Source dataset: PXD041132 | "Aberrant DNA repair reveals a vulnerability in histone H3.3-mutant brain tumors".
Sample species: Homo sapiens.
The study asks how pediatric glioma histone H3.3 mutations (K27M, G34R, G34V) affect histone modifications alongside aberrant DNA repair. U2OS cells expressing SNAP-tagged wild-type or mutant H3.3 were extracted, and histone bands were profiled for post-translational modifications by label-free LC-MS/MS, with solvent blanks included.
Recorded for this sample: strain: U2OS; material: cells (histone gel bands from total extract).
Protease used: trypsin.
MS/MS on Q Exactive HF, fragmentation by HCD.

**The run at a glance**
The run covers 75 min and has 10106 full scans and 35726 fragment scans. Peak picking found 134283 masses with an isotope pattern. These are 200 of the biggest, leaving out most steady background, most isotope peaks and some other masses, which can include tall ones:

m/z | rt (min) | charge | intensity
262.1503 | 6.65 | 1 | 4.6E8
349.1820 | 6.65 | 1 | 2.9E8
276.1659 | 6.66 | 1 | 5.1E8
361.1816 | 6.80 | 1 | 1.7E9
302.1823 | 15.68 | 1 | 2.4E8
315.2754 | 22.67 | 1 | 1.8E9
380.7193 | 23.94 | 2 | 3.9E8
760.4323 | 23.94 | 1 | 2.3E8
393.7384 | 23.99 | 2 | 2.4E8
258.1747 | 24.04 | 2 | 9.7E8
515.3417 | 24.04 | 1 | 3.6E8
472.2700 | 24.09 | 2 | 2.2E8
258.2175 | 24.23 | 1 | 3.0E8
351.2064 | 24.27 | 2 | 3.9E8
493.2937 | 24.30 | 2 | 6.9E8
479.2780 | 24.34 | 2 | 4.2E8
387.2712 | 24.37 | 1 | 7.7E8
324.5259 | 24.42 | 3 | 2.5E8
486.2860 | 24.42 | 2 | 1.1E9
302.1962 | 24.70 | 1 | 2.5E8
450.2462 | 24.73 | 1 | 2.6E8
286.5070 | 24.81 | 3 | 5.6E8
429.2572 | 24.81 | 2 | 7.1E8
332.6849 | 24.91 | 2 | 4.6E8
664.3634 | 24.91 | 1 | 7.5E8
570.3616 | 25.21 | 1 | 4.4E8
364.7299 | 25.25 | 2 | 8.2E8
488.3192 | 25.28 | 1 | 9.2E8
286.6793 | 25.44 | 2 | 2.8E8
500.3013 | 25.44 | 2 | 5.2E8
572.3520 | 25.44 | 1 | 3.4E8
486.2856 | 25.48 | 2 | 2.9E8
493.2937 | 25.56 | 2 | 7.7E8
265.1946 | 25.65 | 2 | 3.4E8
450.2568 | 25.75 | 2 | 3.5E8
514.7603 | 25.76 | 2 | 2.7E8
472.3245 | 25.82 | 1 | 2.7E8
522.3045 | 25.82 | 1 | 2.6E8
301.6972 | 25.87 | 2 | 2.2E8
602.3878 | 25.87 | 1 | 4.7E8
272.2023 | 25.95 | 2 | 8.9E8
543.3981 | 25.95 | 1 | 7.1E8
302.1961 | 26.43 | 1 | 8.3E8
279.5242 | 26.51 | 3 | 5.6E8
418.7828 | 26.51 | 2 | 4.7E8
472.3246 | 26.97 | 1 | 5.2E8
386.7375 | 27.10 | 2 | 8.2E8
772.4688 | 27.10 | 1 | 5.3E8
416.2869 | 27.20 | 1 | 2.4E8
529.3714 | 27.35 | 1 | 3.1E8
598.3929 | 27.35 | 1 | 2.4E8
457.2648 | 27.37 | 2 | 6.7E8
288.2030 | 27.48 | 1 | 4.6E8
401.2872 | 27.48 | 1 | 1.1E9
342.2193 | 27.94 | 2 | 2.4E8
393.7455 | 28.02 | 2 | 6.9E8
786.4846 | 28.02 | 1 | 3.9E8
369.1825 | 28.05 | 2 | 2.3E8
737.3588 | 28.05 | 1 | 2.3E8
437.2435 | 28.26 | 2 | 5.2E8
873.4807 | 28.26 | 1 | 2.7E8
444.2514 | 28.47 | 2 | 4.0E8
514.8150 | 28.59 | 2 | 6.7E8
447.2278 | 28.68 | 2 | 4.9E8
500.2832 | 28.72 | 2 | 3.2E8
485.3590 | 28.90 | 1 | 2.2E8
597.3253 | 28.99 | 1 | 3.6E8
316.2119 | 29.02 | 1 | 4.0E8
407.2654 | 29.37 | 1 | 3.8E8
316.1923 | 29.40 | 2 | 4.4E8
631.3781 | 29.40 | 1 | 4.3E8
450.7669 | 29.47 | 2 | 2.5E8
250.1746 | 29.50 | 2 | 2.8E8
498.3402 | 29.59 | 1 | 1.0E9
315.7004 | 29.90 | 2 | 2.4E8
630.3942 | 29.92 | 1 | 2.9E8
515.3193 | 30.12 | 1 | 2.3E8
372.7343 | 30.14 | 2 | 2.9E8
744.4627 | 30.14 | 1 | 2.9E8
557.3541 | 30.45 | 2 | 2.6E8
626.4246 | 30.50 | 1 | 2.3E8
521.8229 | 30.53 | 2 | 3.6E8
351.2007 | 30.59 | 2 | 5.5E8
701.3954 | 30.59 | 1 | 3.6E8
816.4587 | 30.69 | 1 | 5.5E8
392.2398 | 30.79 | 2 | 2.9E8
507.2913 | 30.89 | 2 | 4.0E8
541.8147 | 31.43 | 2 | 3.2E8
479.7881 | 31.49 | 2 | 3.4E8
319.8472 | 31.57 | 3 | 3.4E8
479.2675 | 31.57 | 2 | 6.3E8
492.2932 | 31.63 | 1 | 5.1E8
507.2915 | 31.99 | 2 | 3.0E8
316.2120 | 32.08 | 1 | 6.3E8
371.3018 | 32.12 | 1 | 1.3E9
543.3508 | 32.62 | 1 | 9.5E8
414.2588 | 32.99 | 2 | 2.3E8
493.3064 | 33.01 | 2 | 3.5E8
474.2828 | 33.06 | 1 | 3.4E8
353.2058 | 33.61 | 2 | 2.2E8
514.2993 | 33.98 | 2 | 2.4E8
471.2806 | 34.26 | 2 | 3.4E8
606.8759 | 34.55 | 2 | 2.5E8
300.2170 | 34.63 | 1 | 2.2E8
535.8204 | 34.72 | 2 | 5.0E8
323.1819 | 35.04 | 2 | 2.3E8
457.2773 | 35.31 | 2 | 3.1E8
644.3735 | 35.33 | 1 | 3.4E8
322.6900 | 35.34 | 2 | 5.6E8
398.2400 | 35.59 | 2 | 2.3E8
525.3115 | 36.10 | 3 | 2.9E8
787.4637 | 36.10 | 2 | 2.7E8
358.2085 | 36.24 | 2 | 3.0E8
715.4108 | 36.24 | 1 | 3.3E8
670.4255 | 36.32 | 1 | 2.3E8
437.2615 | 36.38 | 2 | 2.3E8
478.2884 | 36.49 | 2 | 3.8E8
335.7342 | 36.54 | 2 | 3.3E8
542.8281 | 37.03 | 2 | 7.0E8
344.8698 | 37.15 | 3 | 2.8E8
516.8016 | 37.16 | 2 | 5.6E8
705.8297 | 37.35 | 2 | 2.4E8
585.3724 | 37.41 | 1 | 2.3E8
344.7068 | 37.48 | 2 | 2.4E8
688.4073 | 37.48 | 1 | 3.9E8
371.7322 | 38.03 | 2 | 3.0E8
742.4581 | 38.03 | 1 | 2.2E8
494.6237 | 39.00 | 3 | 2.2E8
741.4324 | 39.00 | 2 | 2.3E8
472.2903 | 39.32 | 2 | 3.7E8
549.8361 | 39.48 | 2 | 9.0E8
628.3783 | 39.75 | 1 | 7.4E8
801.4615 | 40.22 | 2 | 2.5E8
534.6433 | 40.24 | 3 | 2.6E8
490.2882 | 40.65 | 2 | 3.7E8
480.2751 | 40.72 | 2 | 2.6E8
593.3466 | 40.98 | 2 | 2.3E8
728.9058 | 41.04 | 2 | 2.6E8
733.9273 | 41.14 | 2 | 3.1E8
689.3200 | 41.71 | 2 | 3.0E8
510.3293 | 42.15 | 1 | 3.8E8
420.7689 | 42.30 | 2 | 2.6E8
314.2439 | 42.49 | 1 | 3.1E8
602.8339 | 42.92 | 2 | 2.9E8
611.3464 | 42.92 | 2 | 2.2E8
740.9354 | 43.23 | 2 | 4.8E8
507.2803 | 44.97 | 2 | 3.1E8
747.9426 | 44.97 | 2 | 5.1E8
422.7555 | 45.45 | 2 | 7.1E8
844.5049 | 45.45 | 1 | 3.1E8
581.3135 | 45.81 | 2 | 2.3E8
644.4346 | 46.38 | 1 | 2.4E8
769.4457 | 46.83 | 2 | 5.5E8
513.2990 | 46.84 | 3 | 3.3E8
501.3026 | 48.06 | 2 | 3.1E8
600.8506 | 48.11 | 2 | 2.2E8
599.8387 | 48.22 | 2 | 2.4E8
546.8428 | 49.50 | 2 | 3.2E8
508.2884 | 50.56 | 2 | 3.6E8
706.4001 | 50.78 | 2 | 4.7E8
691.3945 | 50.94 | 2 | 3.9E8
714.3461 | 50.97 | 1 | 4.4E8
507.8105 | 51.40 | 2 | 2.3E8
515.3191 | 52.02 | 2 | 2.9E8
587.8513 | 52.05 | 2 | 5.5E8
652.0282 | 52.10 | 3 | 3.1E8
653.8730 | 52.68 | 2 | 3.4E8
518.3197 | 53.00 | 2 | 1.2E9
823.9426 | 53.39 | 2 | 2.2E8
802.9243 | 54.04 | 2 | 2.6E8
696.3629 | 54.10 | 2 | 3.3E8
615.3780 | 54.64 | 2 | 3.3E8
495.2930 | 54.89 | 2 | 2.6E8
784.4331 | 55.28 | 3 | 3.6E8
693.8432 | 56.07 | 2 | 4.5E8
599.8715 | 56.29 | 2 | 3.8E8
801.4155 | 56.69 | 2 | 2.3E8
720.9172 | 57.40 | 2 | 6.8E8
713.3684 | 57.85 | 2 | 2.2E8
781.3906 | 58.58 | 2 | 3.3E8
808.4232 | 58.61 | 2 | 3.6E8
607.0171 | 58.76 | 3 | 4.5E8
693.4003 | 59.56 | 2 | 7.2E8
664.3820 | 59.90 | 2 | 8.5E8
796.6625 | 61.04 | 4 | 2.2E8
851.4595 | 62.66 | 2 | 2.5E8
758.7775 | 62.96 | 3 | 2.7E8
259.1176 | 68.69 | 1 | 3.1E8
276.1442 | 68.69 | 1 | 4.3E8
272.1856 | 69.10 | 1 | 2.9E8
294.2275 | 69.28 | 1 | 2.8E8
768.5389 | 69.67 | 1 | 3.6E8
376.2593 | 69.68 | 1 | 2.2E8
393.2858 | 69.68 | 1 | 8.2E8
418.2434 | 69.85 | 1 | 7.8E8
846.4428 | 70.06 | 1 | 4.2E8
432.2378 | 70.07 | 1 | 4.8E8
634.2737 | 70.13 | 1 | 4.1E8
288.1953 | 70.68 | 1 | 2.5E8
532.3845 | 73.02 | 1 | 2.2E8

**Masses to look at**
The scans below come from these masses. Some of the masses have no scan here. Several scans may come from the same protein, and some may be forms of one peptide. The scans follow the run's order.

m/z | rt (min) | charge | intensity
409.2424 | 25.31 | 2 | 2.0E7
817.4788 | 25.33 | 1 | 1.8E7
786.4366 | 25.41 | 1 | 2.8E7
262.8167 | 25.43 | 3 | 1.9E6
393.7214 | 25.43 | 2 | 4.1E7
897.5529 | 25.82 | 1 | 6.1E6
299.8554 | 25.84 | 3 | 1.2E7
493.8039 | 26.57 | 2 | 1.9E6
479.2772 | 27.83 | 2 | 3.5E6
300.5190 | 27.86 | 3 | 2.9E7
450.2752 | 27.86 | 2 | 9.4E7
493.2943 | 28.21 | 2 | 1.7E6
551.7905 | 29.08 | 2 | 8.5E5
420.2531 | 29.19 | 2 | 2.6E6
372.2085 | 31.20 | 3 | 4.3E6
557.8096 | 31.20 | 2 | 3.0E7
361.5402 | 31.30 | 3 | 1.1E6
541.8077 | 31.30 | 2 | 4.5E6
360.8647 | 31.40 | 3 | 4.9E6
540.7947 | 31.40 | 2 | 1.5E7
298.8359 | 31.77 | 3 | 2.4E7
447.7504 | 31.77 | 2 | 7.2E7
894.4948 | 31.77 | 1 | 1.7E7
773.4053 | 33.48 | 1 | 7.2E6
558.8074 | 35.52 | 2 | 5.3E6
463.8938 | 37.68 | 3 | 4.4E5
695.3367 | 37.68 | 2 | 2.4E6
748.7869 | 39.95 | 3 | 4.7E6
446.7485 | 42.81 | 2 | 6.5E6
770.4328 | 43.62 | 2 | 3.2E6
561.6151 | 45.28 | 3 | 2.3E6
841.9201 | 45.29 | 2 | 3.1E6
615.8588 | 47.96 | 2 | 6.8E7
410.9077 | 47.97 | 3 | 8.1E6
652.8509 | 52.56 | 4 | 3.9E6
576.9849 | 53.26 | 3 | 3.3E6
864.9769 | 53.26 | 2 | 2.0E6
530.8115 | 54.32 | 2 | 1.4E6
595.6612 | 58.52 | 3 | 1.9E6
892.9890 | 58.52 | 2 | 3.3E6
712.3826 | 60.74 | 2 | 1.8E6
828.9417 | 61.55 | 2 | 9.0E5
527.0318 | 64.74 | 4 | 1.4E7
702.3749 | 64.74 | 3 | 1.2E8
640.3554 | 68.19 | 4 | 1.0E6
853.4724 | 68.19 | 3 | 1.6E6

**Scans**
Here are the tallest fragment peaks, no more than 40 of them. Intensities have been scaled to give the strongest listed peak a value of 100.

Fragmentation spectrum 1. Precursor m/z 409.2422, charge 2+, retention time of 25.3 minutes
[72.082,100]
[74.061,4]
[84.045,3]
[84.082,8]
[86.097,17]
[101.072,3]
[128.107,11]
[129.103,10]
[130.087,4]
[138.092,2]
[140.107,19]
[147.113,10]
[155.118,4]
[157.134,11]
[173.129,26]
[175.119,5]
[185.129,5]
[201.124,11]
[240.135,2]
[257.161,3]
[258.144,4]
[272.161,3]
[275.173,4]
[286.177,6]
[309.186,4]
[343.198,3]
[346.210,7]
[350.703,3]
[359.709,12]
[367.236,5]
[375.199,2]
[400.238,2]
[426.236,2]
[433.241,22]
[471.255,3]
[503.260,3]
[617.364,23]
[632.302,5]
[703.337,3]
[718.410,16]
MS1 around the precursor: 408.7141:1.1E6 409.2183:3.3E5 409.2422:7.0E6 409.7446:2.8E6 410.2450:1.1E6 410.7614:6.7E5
Peptide matches: {"VTK(+56.03)SAQK": "very likely, 90%"}
Ions assigned: Imm-V (72.082) | a2 (173.129) | y5 (617.364) | y4 (433.241) | y6 (718.410) | y6^2 (359.709) | b2 (201.124) | y1-H2O (129.103) | y1 (147.113) | Imm-K-NH3 (84.082) | y3 (346.210) | int. TK(+56.03) (286.177) | b3-H2O (367.236) | y5^2 (309.186) | y1-NH3 (130.087) | y2-NH3 (258.144) | y2 (275.173) | Imm-T (74.061) | y2-H2O (257.161) | Imm-Q (101.072) | Imm-Q-NH3 (84.045) | int. K(+56.03)SA (343.198) | b5^2 (272.161) | int. K(+56.03)SAQ (471.255) | y6-H2O^2 (350.703) | precursor-H2O^2 (400.238)

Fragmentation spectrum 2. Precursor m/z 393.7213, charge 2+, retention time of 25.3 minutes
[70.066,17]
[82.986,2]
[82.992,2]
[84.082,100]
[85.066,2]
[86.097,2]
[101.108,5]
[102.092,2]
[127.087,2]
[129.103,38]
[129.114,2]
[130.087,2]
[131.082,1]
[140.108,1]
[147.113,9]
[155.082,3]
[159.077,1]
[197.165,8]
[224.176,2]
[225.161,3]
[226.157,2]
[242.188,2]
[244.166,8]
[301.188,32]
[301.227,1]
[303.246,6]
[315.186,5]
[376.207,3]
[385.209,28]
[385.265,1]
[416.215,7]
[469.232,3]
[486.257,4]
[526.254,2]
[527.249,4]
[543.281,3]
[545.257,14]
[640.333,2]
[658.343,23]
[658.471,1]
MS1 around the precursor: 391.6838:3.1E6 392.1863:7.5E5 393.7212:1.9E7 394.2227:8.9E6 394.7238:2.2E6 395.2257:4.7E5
Peptide matches: {"KLEDGPK": "near certain, 99%"}
Ions assigned: Imm-K-NH3 (84.082) | y1-H2O (129.103) | y3 (301.188) | precursor-NH3^2 (385.209) | y6 (658.343) | Imm-P (70.066) | y5 (545.257) | y1 (147.113) | y2 (244.166) | y4 (416.215) | a1 (101.108) | y5-H2O (527.249) | b4 (486.257) | b4-NH3 (469.232) | int. GP (155.082) | b5 (543.281) | b2-NH3 (225.161) | y2-H2O (226.157) | int. GP-CO (127.087) | Imm-L/I (86.097) | y1-NH3 (130.087) | b6 (640.333) | b5-NH3 (526.254) | b2-H2O (224.176) | b2 (242.188)

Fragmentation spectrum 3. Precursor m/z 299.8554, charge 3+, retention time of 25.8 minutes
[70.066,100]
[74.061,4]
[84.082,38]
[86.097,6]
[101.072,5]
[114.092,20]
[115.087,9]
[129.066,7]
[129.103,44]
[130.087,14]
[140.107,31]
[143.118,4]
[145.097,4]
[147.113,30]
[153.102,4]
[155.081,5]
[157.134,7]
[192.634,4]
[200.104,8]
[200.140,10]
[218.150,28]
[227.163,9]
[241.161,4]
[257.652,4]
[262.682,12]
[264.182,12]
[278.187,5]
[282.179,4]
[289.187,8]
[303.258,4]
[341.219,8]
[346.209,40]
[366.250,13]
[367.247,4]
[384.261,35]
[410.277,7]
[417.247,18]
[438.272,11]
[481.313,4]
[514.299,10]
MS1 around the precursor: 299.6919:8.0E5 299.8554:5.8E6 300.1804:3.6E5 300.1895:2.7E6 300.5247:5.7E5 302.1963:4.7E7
Peptide matches: {"LKAPAAAGAK": "near certain, 98%"}
Ions assigned: Imm-P (70.066) | y1-H2O (129.103) | y4 (346.209) | Imm-K-NH3 (84.082) | y1 (147.113) | y2 (218.150) | y5 (417.247) | y1-NH3 (130.087) | y2-H2O (200.140) | int. AAG (200.104) | b4 (410.277) | int. AG (129.066) | Imm-L/I (86.097) | int. AG-CO (101.072) | b5 (481.313) | b5^2 (241.161) | y1^2 (74.061)

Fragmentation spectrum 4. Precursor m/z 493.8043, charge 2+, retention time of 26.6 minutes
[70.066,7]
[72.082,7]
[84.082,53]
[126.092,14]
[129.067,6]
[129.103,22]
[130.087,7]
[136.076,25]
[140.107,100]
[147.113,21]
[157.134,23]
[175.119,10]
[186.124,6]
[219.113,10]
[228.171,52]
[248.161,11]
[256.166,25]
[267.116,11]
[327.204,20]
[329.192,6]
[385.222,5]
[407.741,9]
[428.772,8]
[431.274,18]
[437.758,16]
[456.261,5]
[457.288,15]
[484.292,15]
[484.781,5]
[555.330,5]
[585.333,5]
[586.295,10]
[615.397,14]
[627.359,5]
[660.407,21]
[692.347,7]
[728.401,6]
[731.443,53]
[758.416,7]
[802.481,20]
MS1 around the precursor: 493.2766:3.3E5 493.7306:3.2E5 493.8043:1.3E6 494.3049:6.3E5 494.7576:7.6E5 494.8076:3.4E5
Peptide matches: {"K(+56.03)AAGAGKVTK": "very likely, 90%"}
Ions assigned: Imm-K-NH3 (84.082) | y8 (731.443) | a2 (228.171) | b2 (256.166) | a1 (157.134) | y1-H2O (129.103) | y7 (660.407) | y1 (147.113) | y9 (802.481) | b3 (327.204) | y2 (248.161) | Imm-V (72.082) | y1-NH3 (130.087)

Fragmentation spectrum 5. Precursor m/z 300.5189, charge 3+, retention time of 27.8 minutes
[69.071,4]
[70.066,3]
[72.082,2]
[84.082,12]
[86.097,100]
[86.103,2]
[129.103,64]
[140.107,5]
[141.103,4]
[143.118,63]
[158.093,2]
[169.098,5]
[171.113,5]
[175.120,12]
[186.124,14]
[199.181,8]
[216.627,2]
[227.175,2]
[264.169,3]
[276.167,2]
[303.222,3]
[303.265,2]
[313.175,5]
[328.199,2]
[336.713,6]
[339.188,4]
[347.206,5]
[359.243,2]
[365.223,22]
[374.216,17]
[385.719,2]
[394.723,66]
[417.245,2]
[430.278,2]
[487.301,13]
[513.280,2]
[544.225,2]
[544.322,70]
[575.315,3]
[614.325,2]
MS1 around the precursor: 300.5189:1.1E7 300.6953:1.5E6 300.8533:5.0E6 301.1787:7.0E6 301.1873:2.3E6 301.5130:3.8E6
Peptide matches: {"GLGKGGAK(+56.03)R": "very likely, 90%"}
Ions assigned: Imm-L/I (86.097) | y5 (544.322) | a2 (143.118) | y7^2 (365.223) | int. GK (186.124) | y4 (487.301) | y1 (175.120) | Imm-K-NH3 (84.082) | y6^2 (336.713) | b2 (171.113) | y1-NH3 (158.093) | y2 (359.243) | y3 (430.278) | y6-NH3^2 (328.199)

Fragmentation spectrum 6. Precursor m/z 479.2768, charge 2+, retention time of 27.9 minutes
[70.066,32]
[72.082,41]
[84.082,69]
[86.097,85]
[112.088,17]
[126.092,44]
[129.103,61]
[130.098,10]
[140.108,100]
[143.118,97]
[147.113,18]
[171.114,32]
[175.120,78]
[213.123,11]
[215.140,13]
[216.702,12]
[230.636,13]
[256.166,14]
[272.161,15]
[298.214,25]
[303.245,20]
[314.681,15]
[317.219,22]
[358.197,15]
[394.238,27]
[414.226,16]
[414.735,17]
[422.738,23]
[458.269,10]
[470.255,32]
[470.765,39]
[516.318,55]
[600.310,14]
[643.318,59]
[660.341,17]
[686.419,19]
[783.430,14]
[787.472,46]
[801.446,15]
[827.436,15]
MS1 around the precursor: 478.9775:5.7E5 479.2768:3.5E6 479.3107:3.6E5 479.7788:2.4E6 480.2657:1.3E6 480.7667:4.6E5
Peptide matches: {"LK(+56.03)AERER": "toss-up, 60%", "LIAAERER": "long shot, 30%"}
More than one peptide fits the precursor and some of the fragments.
Ions assigned for the leading candidate: Imm-L/I (86.097) | y1 (175.120) | y5-NH3 (643.318) | precursor-NH3^2 (470.765) | b2 (298.214) | y6^2 (422.738) | y5 (660.341) | Imm-R-NH3 (112.088) | y6-NH3^2 (414.226) | y6-NH3 (827.436)

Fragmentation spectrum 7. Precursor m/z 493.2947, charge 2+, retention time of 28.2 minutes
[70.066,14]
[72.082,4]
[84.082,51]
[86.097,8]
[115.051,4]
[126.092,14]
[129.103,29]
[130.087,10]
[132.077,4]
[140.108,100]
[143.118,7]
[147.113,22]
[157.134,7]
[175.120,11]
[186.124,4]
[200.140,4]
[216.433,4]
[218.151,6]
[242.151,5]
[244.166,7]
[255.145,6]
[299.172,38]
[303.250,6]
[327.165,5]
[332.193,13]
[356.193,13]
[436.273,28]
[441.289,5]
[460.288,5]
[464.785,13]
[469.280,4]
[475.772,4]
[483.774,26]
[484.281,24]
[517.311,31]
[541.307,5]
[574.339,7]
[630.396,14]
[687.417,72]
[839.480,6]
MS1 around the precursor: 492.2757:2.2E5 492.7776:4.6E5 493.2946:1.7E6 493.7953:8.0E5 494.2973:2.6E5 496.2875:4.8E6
Peptide matches: {"GGK(+56.03)GLGKGGAK": "very likely, 90%"}
Ions assigned: y8 (687.417) | Imm-K-NH3 (84.082) | b3 (299.172) | y6 (517.311) | y1-H2O (129.103) | y9^2 (436.273) | y1 (147.113) | y7 (630.396) | y10^2 (464.785) | b4 (356.193) | y4 (332.193) | y1-NH3 (130.087) | Imm-L/I (86.097) | b10 (839.480) | y2 (218.151) | y5 (460.288) | int. GK(+56.03) (242.151) | int. GK (186.124) | b5 (469.280) | b2 (115.051) | y2-H2O (200.140)

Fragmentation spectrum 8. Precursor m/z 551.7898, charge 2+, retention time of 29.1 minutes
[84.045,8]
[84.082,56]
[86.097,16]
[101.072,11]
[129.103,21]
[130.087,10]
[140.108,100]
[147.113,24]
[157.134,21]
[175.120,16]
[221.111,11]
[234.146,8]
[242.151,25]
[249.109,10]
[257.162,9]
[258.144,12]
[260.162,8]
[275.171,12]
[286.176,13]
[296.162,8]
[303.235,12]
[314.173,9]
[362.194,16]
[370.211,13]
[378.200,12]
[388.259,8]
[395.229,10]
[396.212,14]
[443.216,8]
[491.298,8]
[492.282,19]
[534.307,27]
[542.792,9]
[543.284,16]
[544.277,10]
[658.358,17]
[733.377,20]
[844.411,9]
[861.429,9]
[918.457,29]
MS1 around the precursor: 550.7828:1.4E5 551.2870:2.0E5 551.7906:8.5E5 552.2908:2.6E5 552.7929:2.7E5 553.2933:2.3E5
Peptide matches: {"K(+56.03)GQSEEIQK": "very likely, 85%"}
Ions assigned: Imm-K-NH3 (84.082) | y8 (918.457) | b2 (242.151) | y1 (147.113) | y1-H2O (129.103) | a1 (157.134) | y6 (733.377) | Imm-L/I (86.097) | precursor-NH3^2 (543.284) | b3 (370.211) | y2 (275.171) | y2-NH3 (258.144) | Imm-Q (101.072) | y1-NH3 (130.087) | y7 (861.429) | y7-NH3 (844.411) | y2-H2O (257.162) | precursor-H2O^2 (542.792) | Imm-E-H2O (84.045) | y3 (388.259)

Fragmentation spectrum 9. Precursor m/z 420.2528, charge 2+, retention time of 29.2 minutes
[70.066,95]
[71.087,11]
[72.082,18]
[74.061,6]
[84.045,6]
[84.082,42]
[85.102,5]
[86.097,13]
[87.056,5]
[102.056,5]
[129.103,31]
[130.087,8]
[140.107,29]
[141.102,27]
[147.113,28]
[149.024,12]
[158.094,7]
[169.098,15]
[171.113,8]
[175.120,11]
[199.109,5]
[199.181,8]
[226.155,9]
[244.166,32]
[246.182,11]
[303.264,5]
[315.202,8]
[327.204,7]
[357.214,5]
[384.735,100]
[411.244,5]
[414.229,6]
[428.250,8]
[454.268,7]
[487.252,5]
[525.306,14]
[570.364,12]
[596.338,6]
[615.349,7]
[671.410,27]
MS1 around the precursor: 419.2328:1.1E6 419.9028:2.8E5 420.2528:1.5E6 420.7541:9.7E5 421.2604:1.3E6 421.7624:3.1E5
Peptide matches: {"APTK(+56.03)AAPK": "likely, 80%"}
Ions assigned: y7^2 (384.735) | Imm-P (70.066) | Imm-K-NH3 (84.082) | y2 (244.166) | y1-H2O (129.103) | y1 (147.113) | a2 (141.102) | y6 (671.410) | b2 (169.098) | b5 (525.306) | y5 (570.364) | y2-H2O (226.155) | y1-NH3 (130.087) | y3 (315.202) | int. PT-CO (171.113) | int. TK(+56.03)AA (428.250) | y6-H2O^2 (327.204) | b4 (454.268) | b6 (596.338) | Imm-T (74.061) | int. PT (199.109) | int. TK(+56.03)A (357.214)

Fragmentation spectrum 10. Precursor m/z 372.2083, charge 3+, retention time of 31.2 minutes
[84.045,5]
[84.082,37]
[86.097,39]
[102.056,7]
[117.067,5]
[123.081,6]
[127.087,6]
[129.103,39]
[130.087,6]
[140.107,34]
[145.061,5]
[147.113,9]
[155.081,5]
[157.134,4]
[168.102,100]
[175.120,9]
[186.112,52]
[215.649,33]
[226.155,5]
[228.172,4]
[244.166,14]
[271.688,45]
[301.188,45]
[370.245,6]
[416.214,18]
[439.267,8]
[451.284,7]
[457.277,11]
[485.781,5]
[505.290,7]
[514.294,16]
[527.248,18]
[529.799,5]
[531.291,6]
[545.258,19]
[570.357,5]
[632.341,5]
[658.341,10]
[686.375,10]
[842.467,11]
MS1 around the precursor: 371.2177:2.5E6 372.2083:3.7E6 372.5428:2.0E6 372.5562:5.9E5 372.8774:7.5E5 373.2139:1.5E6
Compared with scan 2, this peptide measures about 328.18 Da heavier. Shared peaks include scan 2's y1, y2, y3, y4, y5 and y6. Moved by the same mass: scan 2's b2 to 570.357 (b5 here).
Peptide matches: {"SGKK(+56.03)LEDGPK": "very likely, 85%", "SGK(+56.03)KLEDGPK": "long shot, 5%"}
These differ only in where the modification sits.
Ions assigned for the leading candidate: y3 (301.188) | y1-H2O (129.103) | Imm-L/I (86.097) | Imm-K-NH3 (84.082) | y5 (545.258) | y5-H2O (527.248) | y4 (416.214) | y9^2 (514.294) | y2 (244.166) | b4 (457.277) | y7 (842.467) | y6 (658.341) | y1 (147.113) | b4-H2O (439.267) | y9-H2O^2 (505.290) | Imm-E (102.056) | int. GKK(+56.03) (370.245) | y1-NH3 (130.087) | y2-H2O (226.155) | Imm-E-H2O (84.045) | a2 (117.067) | b2 (145.061) | b5 (570.357) | y8^2 (485.781)

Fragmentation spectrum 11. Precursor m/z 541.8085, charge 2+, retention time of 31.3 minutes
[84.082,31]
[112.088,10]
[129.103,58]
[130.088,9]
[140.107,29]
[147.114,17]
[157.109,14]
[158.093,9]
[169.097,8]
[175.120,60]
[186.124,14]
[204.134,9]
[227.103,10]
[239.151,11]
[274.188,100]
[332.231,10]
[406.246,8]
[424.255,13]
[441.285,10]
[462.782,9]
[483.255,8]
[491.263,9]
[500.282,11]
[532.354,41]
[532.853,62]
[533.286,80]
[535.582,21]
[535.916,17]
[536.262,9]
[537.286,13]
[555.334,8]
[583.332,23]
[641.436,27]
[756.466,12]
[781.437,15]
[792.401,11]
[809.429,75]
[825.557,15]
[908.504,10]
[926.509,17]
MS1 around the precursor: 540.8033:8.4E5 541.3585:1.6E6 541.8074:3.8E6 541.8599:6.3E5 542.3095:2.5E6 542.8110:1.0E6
Peptide matches: {"RNQK(+56.03)PEVR": "very likely, 90%"}
Ions assigned: y2 (274.188) | b6 (809.429) | y1 (175.120) | b4 (583.332) | y7 (926.509) | a6 (781.437) | y1-H2O (157.109) | y4 (500.282) | b6-NH3 (792.401) | b7 (908.504) | Imm-R-NH3 (112.088) | int. PE (227.103) | y1-NH3 (158.093) | y4-NH3 (483.255) | a4 (555.334)

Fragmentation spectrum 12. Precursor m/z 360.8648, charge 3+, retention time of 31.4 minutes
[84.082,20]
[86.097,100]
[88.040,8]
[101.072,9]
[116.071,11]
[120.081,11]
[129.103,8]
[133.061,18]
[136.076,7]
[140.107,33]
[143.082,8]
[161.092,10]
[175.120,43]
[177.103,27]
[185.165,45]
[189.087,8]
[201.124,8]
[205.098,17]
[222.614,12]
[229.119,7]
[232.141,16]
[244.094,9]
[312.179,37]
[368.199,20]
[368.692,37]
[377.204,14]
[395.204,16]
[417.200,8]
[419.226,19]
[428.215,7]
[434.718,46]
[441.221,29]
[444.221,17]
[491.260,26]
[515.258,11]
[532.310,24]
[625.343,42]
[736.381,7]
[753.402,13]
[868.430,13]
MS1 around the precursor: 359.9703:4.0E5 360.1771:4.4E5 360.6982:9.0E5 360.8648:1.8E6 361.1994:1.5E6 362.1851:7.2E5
Peptide matches: {"VLDQK(+56.03)EHR": "very likely, 90%"}
Ions assigned: Imm-L/I (86.097) | y6^2 (434.718) | a2 (185.165) | y1 (175.120) | y4 (625.343) | y2 (312.179) | y5-NH3^2 (368.692) | y3 (441.221) | y7^2 (491.260) | y5-H2O^2 (368.199) | y5^2 (377.204) | y5 (753.402) | y6 (868.430) | Imm-Q (101.072) | int. DQ (244.094) | Imm-D (88.040) | int. LD-CO (201.124) | y5-NH3 (736.381) | int. DQK(+56.03) (428.215) | int. LD (229.119)

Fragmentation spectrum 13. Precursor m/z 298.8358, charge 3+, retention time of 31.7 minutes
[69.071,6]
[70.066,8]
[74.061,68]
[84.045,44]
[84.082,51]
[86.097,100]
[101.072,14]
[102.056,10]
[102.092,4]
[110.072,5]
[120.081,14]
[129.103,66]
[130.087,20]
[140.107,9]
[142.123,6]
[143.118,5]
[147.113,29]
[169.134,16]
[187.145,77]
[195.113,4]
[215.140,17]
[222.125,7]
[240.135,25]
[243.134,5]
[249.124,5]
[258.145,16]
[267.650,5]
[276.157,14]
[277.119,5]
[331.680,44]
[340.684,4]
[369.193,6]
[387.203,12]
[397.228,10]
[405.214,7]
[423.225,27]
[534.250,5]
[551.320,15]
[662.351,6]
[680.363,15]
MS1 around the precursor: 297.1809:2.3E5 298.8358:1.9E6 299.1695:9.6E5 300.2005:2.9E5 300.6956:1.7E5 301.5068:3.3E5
Peptide matches: {"TIEKFEK": "near certain, 99%"}
Ions assigned: Imm-L/I (86.097) | a2 (187.145) | y1^2 (74.061) | y1-H2O (129.103) | Imm-K-NH3 (84.082) | Imm-E-H2O (84.045) | y5-H2O^2 (331.680) | y1 (147.113) | y3 (423.225) | y1-NH3 (130.087) | b2 (215.140) | y2-H2O (258.145) | y4 (551.320) | y5 (680.363) | y2 (276.157) | Imm-F (120.081) | Imm-E (102.056) | y6^2 (397.228) | y3-H2O (405.214) | y5-H2O (662.351) | int. IE (243.134) | int. FE (277.119) | int. FE-CO (249.124) | y4-NH3^2 (267.650) | y5^2 (340.684)

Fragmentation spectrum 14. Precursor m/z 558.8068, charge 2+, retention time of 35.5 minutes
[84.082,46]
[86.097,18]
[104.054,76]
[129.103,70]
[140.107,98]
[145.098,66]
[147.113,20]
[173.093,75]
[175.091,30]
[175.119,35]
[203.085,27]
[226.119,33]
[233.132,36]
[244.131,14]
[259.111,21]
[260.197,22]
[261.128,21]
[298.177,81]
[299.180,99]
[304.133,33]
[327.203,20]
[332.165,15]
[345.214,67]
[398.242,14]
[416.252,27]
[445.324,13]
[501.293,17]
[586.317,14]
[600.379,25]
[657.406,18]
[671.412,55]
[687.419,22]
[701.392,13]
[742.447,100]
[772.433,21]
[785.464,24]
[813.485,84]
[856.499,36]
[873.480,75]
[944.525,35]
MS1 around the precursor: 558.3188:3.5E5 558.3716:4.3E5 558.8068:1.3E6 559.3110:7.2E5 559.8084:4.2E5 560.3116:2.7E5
Peptide matches: {"TAMAAAK(+56.03)APTK": "very likely, 90%"}
Ions assigned: y7 (742.447) | y8 (813.485) | Imm-M (104.054) | b2 (173.093) | y1-H2O (129.103) | y3 (345.214) | a2 (145.098) | y6 (671.412) | Imm-K-NH3 (84.082) | y9 (944.525) | b3 (304.133) | int. AM-CO (175.091) | int. AM (203.085) | y4 (416.252) | y1 (147.113) | y3-H2O (327.203) | y4-H2O (398.242)

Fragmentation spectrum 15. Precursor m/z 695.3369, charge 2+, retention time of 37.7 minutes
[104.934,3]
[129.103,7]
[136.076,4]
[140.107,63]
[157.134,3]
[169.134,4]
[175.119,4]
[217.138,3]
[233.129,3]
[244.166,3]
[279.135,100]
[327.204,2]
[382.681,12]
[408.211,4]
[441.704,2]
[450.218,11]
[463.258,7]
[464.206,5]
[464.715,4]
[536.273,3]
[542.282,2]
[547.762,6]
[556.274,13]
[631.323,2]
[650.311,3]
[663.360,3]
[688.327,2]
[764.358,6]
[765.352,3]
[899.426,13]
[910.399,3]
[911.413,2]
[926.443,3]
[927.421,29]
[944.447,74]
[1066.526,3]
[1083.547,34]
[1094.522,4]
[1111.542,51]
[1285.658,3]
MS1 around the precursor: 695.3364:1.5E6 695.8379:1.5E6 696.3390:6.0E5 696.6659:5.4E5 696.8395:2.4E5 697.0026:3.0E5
Peptide matches: {"RGGHQNNYK(+56.03)PY": "very likely, 90%"}
Ions assigned: y2 (279.135) | b9 (1111.542) | a9 (1083.547) | b8 (927.421) | a8 (899.426) | b9^2 (556.274) | b7^2 (382.681) | y3 (463.258) | b7 (764.358) | b9-NH3^2 (547.762) | b4 (408.211) | Imm-Y (136.076) | b9-NH3 (1094.522) | b5 (536.273) | b6 (650.311) | b8-NH3 (910.399)

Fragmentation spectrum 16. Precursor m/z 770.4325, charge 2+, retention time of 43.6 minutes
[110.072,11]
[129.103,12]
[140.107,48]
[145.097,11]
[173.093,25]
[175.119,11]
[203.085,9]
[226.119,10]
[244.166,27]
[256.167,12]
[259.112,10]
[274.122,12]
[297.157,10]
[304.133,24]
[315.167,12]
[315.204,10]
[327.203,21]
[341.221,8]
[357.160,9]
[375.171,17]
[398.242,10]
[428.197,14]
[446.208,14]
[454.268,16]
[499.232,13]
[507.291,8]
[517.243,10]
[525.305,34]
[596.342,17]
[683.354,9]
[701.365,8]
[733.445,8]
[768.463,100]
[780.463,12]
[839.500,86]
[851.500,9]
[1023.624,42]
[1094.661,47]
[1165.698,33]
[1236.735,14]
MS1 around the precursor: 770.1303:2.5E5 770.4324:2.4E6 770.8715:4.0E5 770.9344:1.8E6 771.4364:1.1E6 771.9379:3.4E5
Compared with scan 14, the neutral mass is about 423.25 Da heavier. Shared peaks include that scan's b2 and b3. Shifted by that mass: that scan's y3 to 768.463 (y7 here), y4 to 839.500 (y8 here), y6 to 1094.661 (y10 here), y7 to 1165.698 (y11 here), y8 to 1236.735 (y12 here).
Peptide matches: {"TAMAAAK(+56.03)APTK(+56.03)AAPK": "very likely, 90%"}
Ions assigned: y7 (768.463) | y8 (839.500) | y10 (1094.661) | y9 (1023.624) | int. PTK(+56.03)AA (525.305) | y11 (1165.698) | y2 (244.166) | b2 (173.093) | b3 (304.133) | int. AAK(+56.03) (327.203) | b4 (375.171) | int. K(+56.03)APT (454.268) | b5-H2O (428.197) | y12 (1236.735) | b5 (446.208) | b6-H2O (499.232) | y1-H2O (129.103) | int. AMA (274.122) | int. AK(+56.03) (256.167) | a2 (145.097) | b6 (517.243) | int. AAAK(+56.03) (398.242) | y3 (315.204) | int. AM (203.085) | b7-H2O (683.354) | b4-H2O (357.160) | b7 (701.365)

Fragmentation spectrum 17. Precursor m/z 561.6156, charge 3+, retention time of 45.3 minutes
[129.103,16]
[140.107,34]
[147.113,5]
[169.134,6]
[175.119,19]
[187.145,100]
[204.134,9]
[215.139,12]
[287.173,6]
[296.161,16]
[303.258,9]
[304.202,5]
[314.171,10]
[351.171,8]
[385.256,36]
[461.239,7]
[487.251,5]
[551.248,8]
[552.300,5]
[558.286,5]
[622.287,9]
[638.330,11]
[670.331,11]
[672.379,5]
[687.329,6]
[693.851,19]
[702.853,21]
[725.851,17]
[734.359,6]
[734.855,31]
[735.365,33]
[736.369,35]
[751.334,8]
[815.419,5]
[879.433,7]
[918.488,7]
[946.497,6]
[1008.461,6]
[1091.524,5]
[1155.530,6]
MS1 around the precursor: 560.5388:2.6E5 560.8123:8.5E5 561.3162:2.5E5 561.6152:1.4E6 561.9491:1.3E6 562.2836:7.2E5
Against scan 13, this peptide measures about 788.34 Da heavier. Shared peaks include that scan's b2 and y1. Shifted by that mass, divided by the ion's charge: scan 13's y5^2 to 734.855 (y12^2 here).
Peptide matches: {"TIEK(+56.03)FEKEAAEM(+15.99)GK": "very likely, 90%"}
Ions assigned: a2 (187.145) | y12^2 (734.855) | y12-CH4SO^2 (702.853) | y12-H2O^2 (725.851) | y1-H2O (129.103) | int. EK(+56.03)-H2O (296.161) | b2 (215.139) | y11^2 (670.331) | y11-CH4SO^2 (638.330) | int. EK(+56.03) (314.171) | y6 (622.287) | y2 (204.134) | y3 (351.171) | y5 (551.248) | y7 (751.334) | int. EK(+56.03)F (461.239) | y8 (879.433) | y10 (1155.530) | y7-CH4SO (687.329) | y9 (1008.461) | y3-CH4SO (287.173) | b9-NH3^2 (558.286) | y1 (147.113) | y5-CH4SO (487.251)

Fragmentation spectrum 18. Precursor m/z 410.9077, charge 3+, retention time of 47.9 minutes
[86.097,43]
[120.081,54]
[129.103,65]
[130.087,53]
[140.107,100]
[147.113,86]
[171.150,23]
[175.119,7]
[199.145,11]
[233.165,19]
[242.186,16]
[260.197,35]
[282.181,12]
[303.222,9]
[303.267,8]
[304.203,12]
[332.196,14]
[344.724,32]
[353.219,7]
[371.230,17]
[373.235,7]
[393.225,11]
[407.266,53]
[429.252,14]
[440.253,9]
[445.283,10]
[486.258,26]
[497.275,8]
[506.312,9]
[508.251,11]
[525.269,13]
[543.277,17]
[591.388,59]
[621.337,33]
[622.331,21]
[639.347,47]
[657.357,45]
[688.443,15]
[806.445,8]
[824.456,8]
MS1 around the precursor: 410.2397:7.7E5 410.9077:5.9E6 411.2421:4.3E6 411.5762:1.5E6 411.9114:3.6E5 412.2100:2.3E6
Compared with scan 2, the neutral mass is about 444.27 Da heavier. Recurring here: scan 2's b2, b4, b5 and y1. Moved by the same mass: that scan's y2 to 688.443 (y5 here).
Peptide matches: {"KLEDGPK(+56.03)FLK": "very likely, 90%"}
Ions assigned: y1 (147.113) | y1-H2O (129.103) | y4 (591.388) | Imm-F (120.081) | y3 (407.266) | y1-NH3 (130.087) | Imm-L/I (86.097) | y2 (260.197) | y5^2 (344.724) | b4 (486.258) | b3 (371.230) | b5 (543.277) | b2 (242.186) | y5 (688.443) | int. K(+56.03)F (332.196) | int. PK(+56.03)F (429.252) | b5-H2O (525.269) | int. PK(+56.03) (282.181) | int. K(+56.03)F-CO (304.203) | int. K(+56.03)FL (445.283) | b7-H2O (806.445) | b7 (824.456) | y6^2 (373.235) | b3-H2O (353.219)

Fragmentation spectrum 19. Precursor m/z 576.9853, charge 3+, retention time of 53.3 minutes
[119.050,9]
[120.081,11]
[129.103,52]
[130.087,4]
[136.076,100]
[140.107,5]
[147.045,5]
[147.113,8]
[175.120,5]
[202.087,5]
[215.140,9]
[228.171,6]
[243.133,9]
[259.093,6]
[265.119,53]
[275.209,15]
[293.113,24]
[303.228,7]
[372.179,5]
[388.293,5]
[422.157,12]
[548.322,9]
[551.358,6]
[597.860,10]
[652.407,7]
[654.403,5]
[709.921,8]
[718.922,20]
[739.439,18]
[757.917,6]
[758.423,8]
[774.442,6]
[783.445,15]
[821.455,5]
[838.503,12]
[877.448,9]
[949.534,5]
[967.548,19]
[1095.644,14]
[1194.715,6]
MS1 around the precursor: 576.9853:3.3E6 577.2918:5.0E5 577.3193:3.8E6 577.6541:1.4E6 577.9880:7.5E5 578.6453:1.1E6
Peptide matches: {"YEEIVKEVSTYIKK": "near certain, 99%"}
Ions assigned: Imm-Y (136.076) | a2 (265.119) | y1-H2O (129.103) | b2 (293.113) | y12^2 (718.922) | y8 (967.548) | y6 (739.439) | y2 (275.209) | y13^2 (783.445) | y9 (1095.644) | y7 (838.503) | b3 (422.157) | y10^2 (597.860) | int. EI-CO (215.140) | int. EI (243.133) | y9^2 (548.322) | y12-H2O^2 (709.921) | y1 (147.113) | y5 (652.407) | y10 (1194.715) | int. EE (259.093) | y13-H2O^2 (774.442) | y4 (551.358) | int. VK (228.171) | int. EEI (372.179) | y8-H2O (949.534) | y11^2 (654.403) | y3 (388.293) | y1-NH3 (130.087)

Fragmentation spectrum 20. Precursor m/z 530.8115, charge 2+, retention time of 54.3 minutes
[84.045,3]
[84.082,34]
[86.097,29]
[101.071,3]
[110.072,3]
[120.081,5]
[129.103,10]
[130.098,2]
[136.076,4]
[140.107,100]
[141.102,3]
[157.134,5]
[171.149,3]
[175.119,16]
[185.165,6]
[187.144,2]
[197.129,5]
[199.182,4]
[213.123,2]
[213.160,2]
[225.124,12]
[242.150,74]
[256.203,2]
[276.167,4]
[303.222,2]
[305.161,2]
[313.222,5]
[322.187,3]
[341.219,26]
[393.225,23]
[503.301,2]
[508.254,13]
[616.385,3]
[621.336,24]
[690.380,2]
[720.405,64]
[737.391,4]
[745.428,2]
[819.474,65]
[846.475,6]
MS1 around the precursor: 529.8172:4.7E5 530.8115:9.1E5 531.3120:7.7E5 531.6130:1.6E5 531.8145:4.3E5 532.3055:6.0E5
Peptide matches: {"GK(+56.03)VVIDAFR": "very likely, 90%"}
Ions assigned: b2 (242.150) | y7 (819.474) | y6 (720.405) | Imm-L/I (86.097) | b3 (341.219) | y5 (621.336) | y3 (393.225) | y1 (175.119) | y4 (508.254) | b2-NH3 (225.124) | int. VI-CO (185.165) | a3 (313.222) | Imm-F (120.081) | y2 (322.187) | y2-NH3 (305.161) | int. VI (213.160)

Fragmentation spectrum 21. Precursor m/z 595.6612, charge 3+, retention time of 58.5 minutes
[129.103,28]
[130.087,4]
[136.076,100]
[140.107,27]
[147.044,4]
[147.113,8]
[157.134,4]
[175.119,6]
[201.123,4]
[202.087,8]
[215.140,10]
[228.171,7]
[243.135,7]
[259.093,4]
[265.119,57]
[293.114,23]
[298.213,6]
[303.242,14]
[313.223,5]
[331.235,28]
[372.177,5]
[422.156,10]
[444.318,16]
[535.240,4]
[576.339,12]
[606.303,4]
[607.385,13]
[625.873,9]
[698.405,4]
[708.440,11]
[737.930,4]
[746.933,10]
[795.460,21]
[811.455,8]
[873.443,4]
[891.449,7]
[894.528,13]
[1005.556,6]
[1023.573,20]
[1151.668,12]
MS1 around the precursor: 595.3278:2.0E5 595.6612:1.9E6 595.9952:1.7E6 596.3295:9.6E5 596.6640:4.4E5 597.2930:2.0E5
Compared with scan 19, this peptide measures about 56.03 Da heavier. Shared peaks include that scan's b2, b3 and y1. Shifted by that mass: scan 19's y2 to 331.235, y3 to 444.318, y4 to 607.385, y5 to 708.440, y6 to 795.460.
Peptide matches: {"YEEIVKEVSTYIK(+56.03)K": "very likely, 90%"}
Ions assigned: Imm-Y (136.076) | a2 (265.119) | y1-H2O (129.103) | y2 (331.235) | b2 (293.114) | y6 (795.460) | y8 (1023.573) | y3 (444.318) | y4 (607.385) | y7 (894.528) | y9^2 (576.339) | y9 (1151.668) | y5 (708.440) | int. EI-CO (215.140) | y12^2 (746.933) | b3 (422.156) | y10^2 (625.873) | y13^2 (811.455) | y1 (147.113) | b7 (891.449) | int. EI (243.135) | int. VK (228.171) | y8-H2O (1005.556) | int. IK(+56.03) (298.213) | int. EEI (372.177) | y2-H2O (313.223) | b7-H2O (873.443) | int. EE (259.093) | y1-NH3 (130.087) | b4 (535.240) | y12-H2O^2 (737.930)

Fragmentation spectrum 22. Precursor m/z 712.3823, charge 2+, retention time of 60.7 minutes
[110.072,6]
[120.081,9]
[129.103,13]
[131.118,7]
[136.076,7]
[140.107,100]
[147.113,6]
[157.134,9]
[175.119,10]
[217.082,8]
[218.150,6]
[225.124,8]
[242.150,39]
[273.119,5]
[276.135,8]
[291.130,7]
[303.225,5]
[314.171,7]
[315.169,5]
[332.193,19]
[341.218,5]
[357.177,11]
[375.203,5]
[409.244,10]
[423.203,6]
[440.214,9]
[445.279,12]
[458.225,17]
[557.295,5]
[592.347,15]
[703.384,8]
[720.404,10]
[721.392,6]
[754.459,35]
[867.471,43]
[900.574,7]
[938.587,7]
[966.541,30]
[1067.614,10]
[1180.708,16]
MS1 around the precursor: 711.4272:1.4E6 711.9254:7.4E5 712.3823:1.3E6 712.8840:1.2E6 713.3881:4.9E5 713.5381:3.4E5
Peptide matches: {"TDGK(+56.03)VFQFLNAK": "very likely, 90%"}
Ions assigned: y7 (867.471) | y8 (966.541) | y3 (332.193) | b4 (458.225) | y5 (592.347) | y1-H2O (129.103) | y4 (445.279) | int. DGK(+56.03) (357.177) | y6 (720.404) | Imm-F (120.081) | b4-H2O (440.214) | precursor-H2O^2 (703.384) | b2 (217.082) | y1 (147.113) | y2 (218.150) | int. FQF (423.203) | int. GK(+56.03)V (341.218) | int. VFQ (375.203) | b5 (557.295) | y3-NH3 (315.169)

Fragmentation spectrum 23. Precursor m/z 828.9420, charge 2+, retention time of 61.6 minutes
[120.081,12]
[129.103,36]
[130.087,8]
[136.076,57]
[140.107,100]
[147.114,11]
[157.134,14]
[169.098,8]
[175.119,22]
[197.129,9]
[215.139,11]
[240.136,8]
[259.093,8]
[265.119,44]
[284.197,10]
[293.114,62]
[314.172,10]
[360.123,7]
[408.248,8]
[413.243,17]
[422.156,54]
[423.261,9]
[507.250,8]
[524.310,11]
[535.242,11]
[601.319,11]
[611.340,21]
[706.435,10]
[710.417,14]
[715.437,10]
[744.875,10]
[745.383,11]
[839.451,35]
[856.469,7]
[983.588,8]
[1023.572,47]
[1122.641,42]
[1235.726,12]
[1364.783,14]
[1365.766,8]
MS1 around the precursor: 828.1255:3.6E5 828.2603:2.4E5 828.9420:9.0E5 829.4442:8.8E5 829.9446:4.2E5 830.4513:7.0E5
Against scan 21, the neutral mass is about 128.09 Da lighter. The peaks in common include that scan's b2, b3, b4 and y1. Moved by the same mass: scan 21's y9 to 1023.572 (y8 here).
Peptide matches: {"YEEIVK(+56.03)EVSTYIK": "very likely, 90%"}
Ions assigned: b2 (293.114) | Imm-Y (136.076) | b3 (422.156) | y8 (1023.572) | a2 (265.119) | y9 (1122.641) | y1-H2O (129.103) | y7 (839.451) | y5 (611.340) | int. VK(+56.03)E (413.243) | y6 (710.417) | y11 (1364.783) | y10 (1235.726) | y1 (147.114) | b4 (535.242) | y4 (524.310) | int. K(+56.03)E (314.172) | int. VK(+56.03) (284.197) | y3 (423.261) | int. EE (259.093) | y1-NH3 (130.087)

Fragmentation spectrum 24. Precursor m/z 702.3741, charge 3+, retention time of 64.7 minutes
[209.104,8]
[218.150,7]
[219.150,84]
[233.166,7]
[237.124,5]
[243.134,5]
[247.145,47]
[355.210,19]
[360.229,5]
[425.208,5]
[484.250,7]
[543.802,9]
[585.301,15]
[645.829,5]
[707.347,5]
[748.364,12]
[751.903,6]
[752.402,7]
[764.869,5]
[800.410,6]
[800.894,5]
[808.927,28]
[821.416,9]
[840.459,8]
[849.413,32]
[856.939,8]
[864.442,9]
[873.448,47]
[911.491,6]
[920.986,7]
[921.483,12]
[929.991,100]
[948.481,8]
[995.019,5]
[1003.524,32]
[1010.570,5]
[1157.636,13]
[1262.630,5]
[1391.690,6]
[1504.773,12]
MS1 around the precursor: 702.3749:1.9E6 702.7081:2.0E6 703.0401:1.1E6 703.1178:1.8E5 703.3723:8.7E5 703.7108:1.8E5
Peptide matches: {"VFLENVIRDAVTYTEHAK": "near certain, 99%"}
Ions assigned: y16^2 (929.991) | a2 (219.150) | b2 (247.145) | y15^2 (873.448) | y17^2 (1003.524) | y7 (849.413) | y14^2 (808.927) | y3 (355.210) | y5 (585.301) | b10 (1157.636) | y6 (748.364) | y16-NH3^2 (921.483) | y15-H2O^2 (864.442) | b9^2 (543.802) | y8 (948.481) | int. HA (209.104) | y16-H2O^2 (920.986) | y2 (218.150) | b13-NH3^2 (752.402) | y4 (484.250) | y13^2 (751.903) | y14-NH3^2 (800.410) | y17-NH3^2 (995.019) | y7^2 (425.208) | b3 (360.229) | y11^2 (645.829) | int. LE (243.134)

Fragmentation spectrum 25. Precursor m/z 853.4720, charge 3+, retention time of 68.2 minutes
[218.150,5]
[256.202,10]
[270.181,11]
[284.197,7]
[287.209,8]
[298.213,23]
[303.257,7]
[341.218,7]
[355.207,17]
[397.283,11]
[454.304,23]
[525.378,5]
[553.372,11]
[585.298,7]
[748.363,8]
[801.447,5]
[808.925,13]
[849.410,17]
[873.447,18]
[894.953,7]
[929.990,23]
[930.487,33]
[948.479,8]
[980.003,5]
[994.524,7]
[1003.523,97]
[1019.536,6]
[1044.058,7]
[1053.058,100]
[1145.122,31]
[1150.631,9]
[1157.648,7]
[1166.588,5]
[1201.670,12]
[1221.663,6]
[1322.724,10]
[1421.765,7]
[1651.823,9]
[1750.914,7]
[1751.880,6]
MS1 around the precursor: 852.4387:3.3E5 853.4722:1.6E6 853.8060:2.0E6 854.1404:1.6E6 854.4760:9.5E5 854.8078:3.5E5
Compared with scan 24, this peptide measures about 453.29 Da heavier. Recurring here: scan 24's y5, y6, y7, y8, y14^2, y15^2, y16^2 and y17^2.
Peptide matches: {"GVLK(+56.03)VFLENVIRDAVTYTEHAK": "very likely, 90%"}
Ions assigned: y18^2 (1053.058) | y17^2 (1003.523) | y16^2 M+1 (930.487) | y19^2 (1145.122) | int. LK(+56.03) (298.213) | y16^2 (929.990) | b4 (454.304) | y15^2 (873.447) | y7 (849.410) | y3 (355.207) | y14^2 (808.925) | y20^2 (1201.670) | b3 (270.181) | int. VLK(+56.03) (397.283) | b5 (553.372) | int. K(+56.03)V-CO (256.202) | y8 (948.479) | y6 (748.363) | y18-H2O^2 (1044.058) | y5 (585.298) | y17-H2O^2 (994.524) | int. K(+56.03)V (284.197) | a5 (525.378) | y2 (218.150) | y20^3 (801.447)

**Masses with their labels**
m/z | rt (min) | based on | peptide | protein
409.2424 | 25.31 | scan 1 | VTK(+56.03)SAQK | EEF1A1 (or a close relative)
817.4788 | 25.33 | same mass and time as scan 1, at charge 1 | VTK(+56.03)SAQK | EEF1A1 (or a close relative)
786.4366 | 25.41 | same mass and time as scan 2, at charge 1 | KLEDGPK | EEF1A1 (or a close relative)
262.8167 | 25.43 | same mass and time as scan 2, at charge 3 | KLEDGPK | EEF1A1 (or a close relative)
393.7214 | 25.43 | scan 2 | KLEDGPK | EEF1A1 (or a close relative)
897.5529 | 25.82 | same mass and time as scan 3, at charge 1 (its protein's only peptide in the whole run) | LKAPAAAGAK | SOX11 (rests on one peptide)
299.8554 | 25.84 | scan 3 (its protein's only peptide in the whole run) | LKAPAAAGAK | SOX11 (rests on one peptide)
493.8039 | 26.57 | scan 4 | K(+56.03)AAGAGKVTK | EEF1A1 (or a close relative)
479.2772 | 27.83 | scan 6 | LK(+56.03)AERER (uncertain) | EEF1A1 (or a close relative), if the peptide is right
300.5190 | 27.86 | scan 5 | GLGKGGAK(+56.03)R | H4C1
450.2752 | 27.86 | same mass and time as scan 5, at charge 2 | GLGKGGAK(+56.03)R | H4C1
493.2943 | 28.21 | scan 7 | GGK(+56.03)GLGKGGAK | H4C1
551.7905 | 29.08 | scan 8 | K(+56.03)GQSEEIQK | RPL24
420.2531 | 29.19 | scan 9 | APTK(+56.03)AAPK (uncertain) | RPL24, if the peptide is right
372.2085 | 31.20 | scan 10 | SGKK(+56.03)LEDGPK (site uncertain) | EEF1A1 (or a close relative)
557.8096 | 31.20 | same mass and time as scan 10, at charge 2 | SGKK(+56.03)LEDGPK (site uncertain) | EEF1A1 (or a close relative)
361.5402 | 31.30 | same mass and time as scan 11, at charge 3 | RNQK(+56.03)PEVR | RPL24
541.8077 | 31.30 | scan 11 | RNQK(+56.03)PEVR | RPL24
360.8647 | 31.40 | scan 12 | VLDQK(+56.03)EHR | HNRNPAB (or a close relative)
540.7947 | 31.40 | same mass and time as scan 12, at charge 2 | VLDQK(+56.03)EHR | HNRNPAB (or a close relative)
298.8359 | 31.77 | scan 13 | TIEKFEK | EEF1A1 (or a close relative)
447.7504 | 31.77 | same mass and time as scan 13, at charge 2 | TIEKFEK | EEF1A1 (or a close relative)
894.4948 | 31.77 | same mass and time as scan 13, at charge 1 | TIEKFEK | EEF1A1 (or a close relative)
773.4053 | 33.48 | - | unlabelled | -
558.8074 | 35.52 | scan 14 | TAMAAAK(+56.03)APTK | RPL24
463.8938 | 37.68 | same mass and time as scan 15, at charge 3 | RGGHQNNYK(+56.03)PY | HNRNPAB (or a close relative)
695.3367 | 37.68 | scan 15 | RGGHQNNYK(+56.03)PY | HNRNPAB (or a close relative)
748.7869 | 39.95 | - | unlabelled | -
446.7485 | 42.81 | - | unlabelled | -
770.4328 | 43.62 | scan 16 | TAMAAAK(+56.03)APTK(+56.03)AAPK | RPL24
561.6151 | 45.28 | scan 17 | TIEK(+56.03)FEKEAAEM(+15.99)GK | EEF1A1 (or a close relative)
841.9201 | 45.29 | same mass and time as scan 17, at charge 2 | TIEK(+56.03)FEKEAAEM(+15.99)GK | EEF1A1 (or a close relative)
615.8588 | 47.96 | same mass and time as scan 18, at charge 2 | KLEDGPK(+56.03)FLK | EEF1A1 (or a close relative)
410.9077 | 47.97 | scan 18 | KLEDGPK(+56.03)FLK | EEF1A1 (or a close relative)
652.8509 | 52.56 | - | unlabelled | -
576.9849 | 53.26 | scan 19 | YEEIVKEVSTYIKK | EEF1A1 (or a close relative)
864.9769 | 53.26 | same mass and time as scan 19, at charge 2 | YEEIVKEVSTYIKK | EEF1A1 (or a close relative)
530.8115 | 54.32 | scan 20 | GK(+56.03)VVIDAFR | PSMD14
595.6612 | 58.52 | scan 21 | YEEIVKEVSTYIK(+56.03)K | EEF1A1 (or a close relative)
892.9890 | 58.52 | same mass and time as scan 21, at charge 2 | YEEIVKEVSTYIK(+56.03)K | EEF1A1 (or a close relative)
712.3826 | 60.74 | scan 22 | TDGK(+56.03)VFQFLNAK | RPL24
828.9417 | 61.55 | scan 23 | YEEIVK(+56.03)EVSTYIK | EEF1A1 (or a close relative)
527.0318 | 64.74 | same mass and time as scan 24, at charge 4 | VFLENVIRDAVTYTEHAK | H4C1
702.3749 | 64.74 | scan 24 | VFLENVIRDAVTYTEHAK | H4C1
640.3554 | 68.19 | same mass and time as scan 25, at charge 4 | GVLK(+56.03)VFLENVIRDAVTYTEHAK | H4C1
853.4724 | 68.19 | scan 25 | GVLK(+56.03)VFLENVIRDAVTYTEHAK | H4C1

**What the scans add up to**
- Scans 1, 2, 4, 10, 13, 17, 18, 19, 21 and 23: 9 peptides of Elongation factor 1-alpha 1 (EEF1A1, P68104). These scans cover residues 38-51, 167-180, 383-395 and 444-457 of its 462 residues. Each could also come from a close relative. Scan 6 may belong here too.
- Scans 5, 7, 24 and 25: 4 peptides of Histone H4 (H4C1, P62805). These scans cover residues 7-18 and 57-78 of its 103 residues.
- Scans 8, 11, 14, 16 and 22: 5 peptides of Large ribosomal subunit protein eL24 (RPL24, P83731). These scans cover residues 24-35, 61-69, 94-101 and 125-139 of its 157 residues. Scan 9 may belong here too.
- Scans 12 and 15: 2 peptides of Isoform 3 of Heterogeneous nuclear ribonucleoprotein A/B (HNRNPAB, Q99729-3). These scans cover residues 127-134 and 275-285 of its 285 residues. Each could also come from a close relative.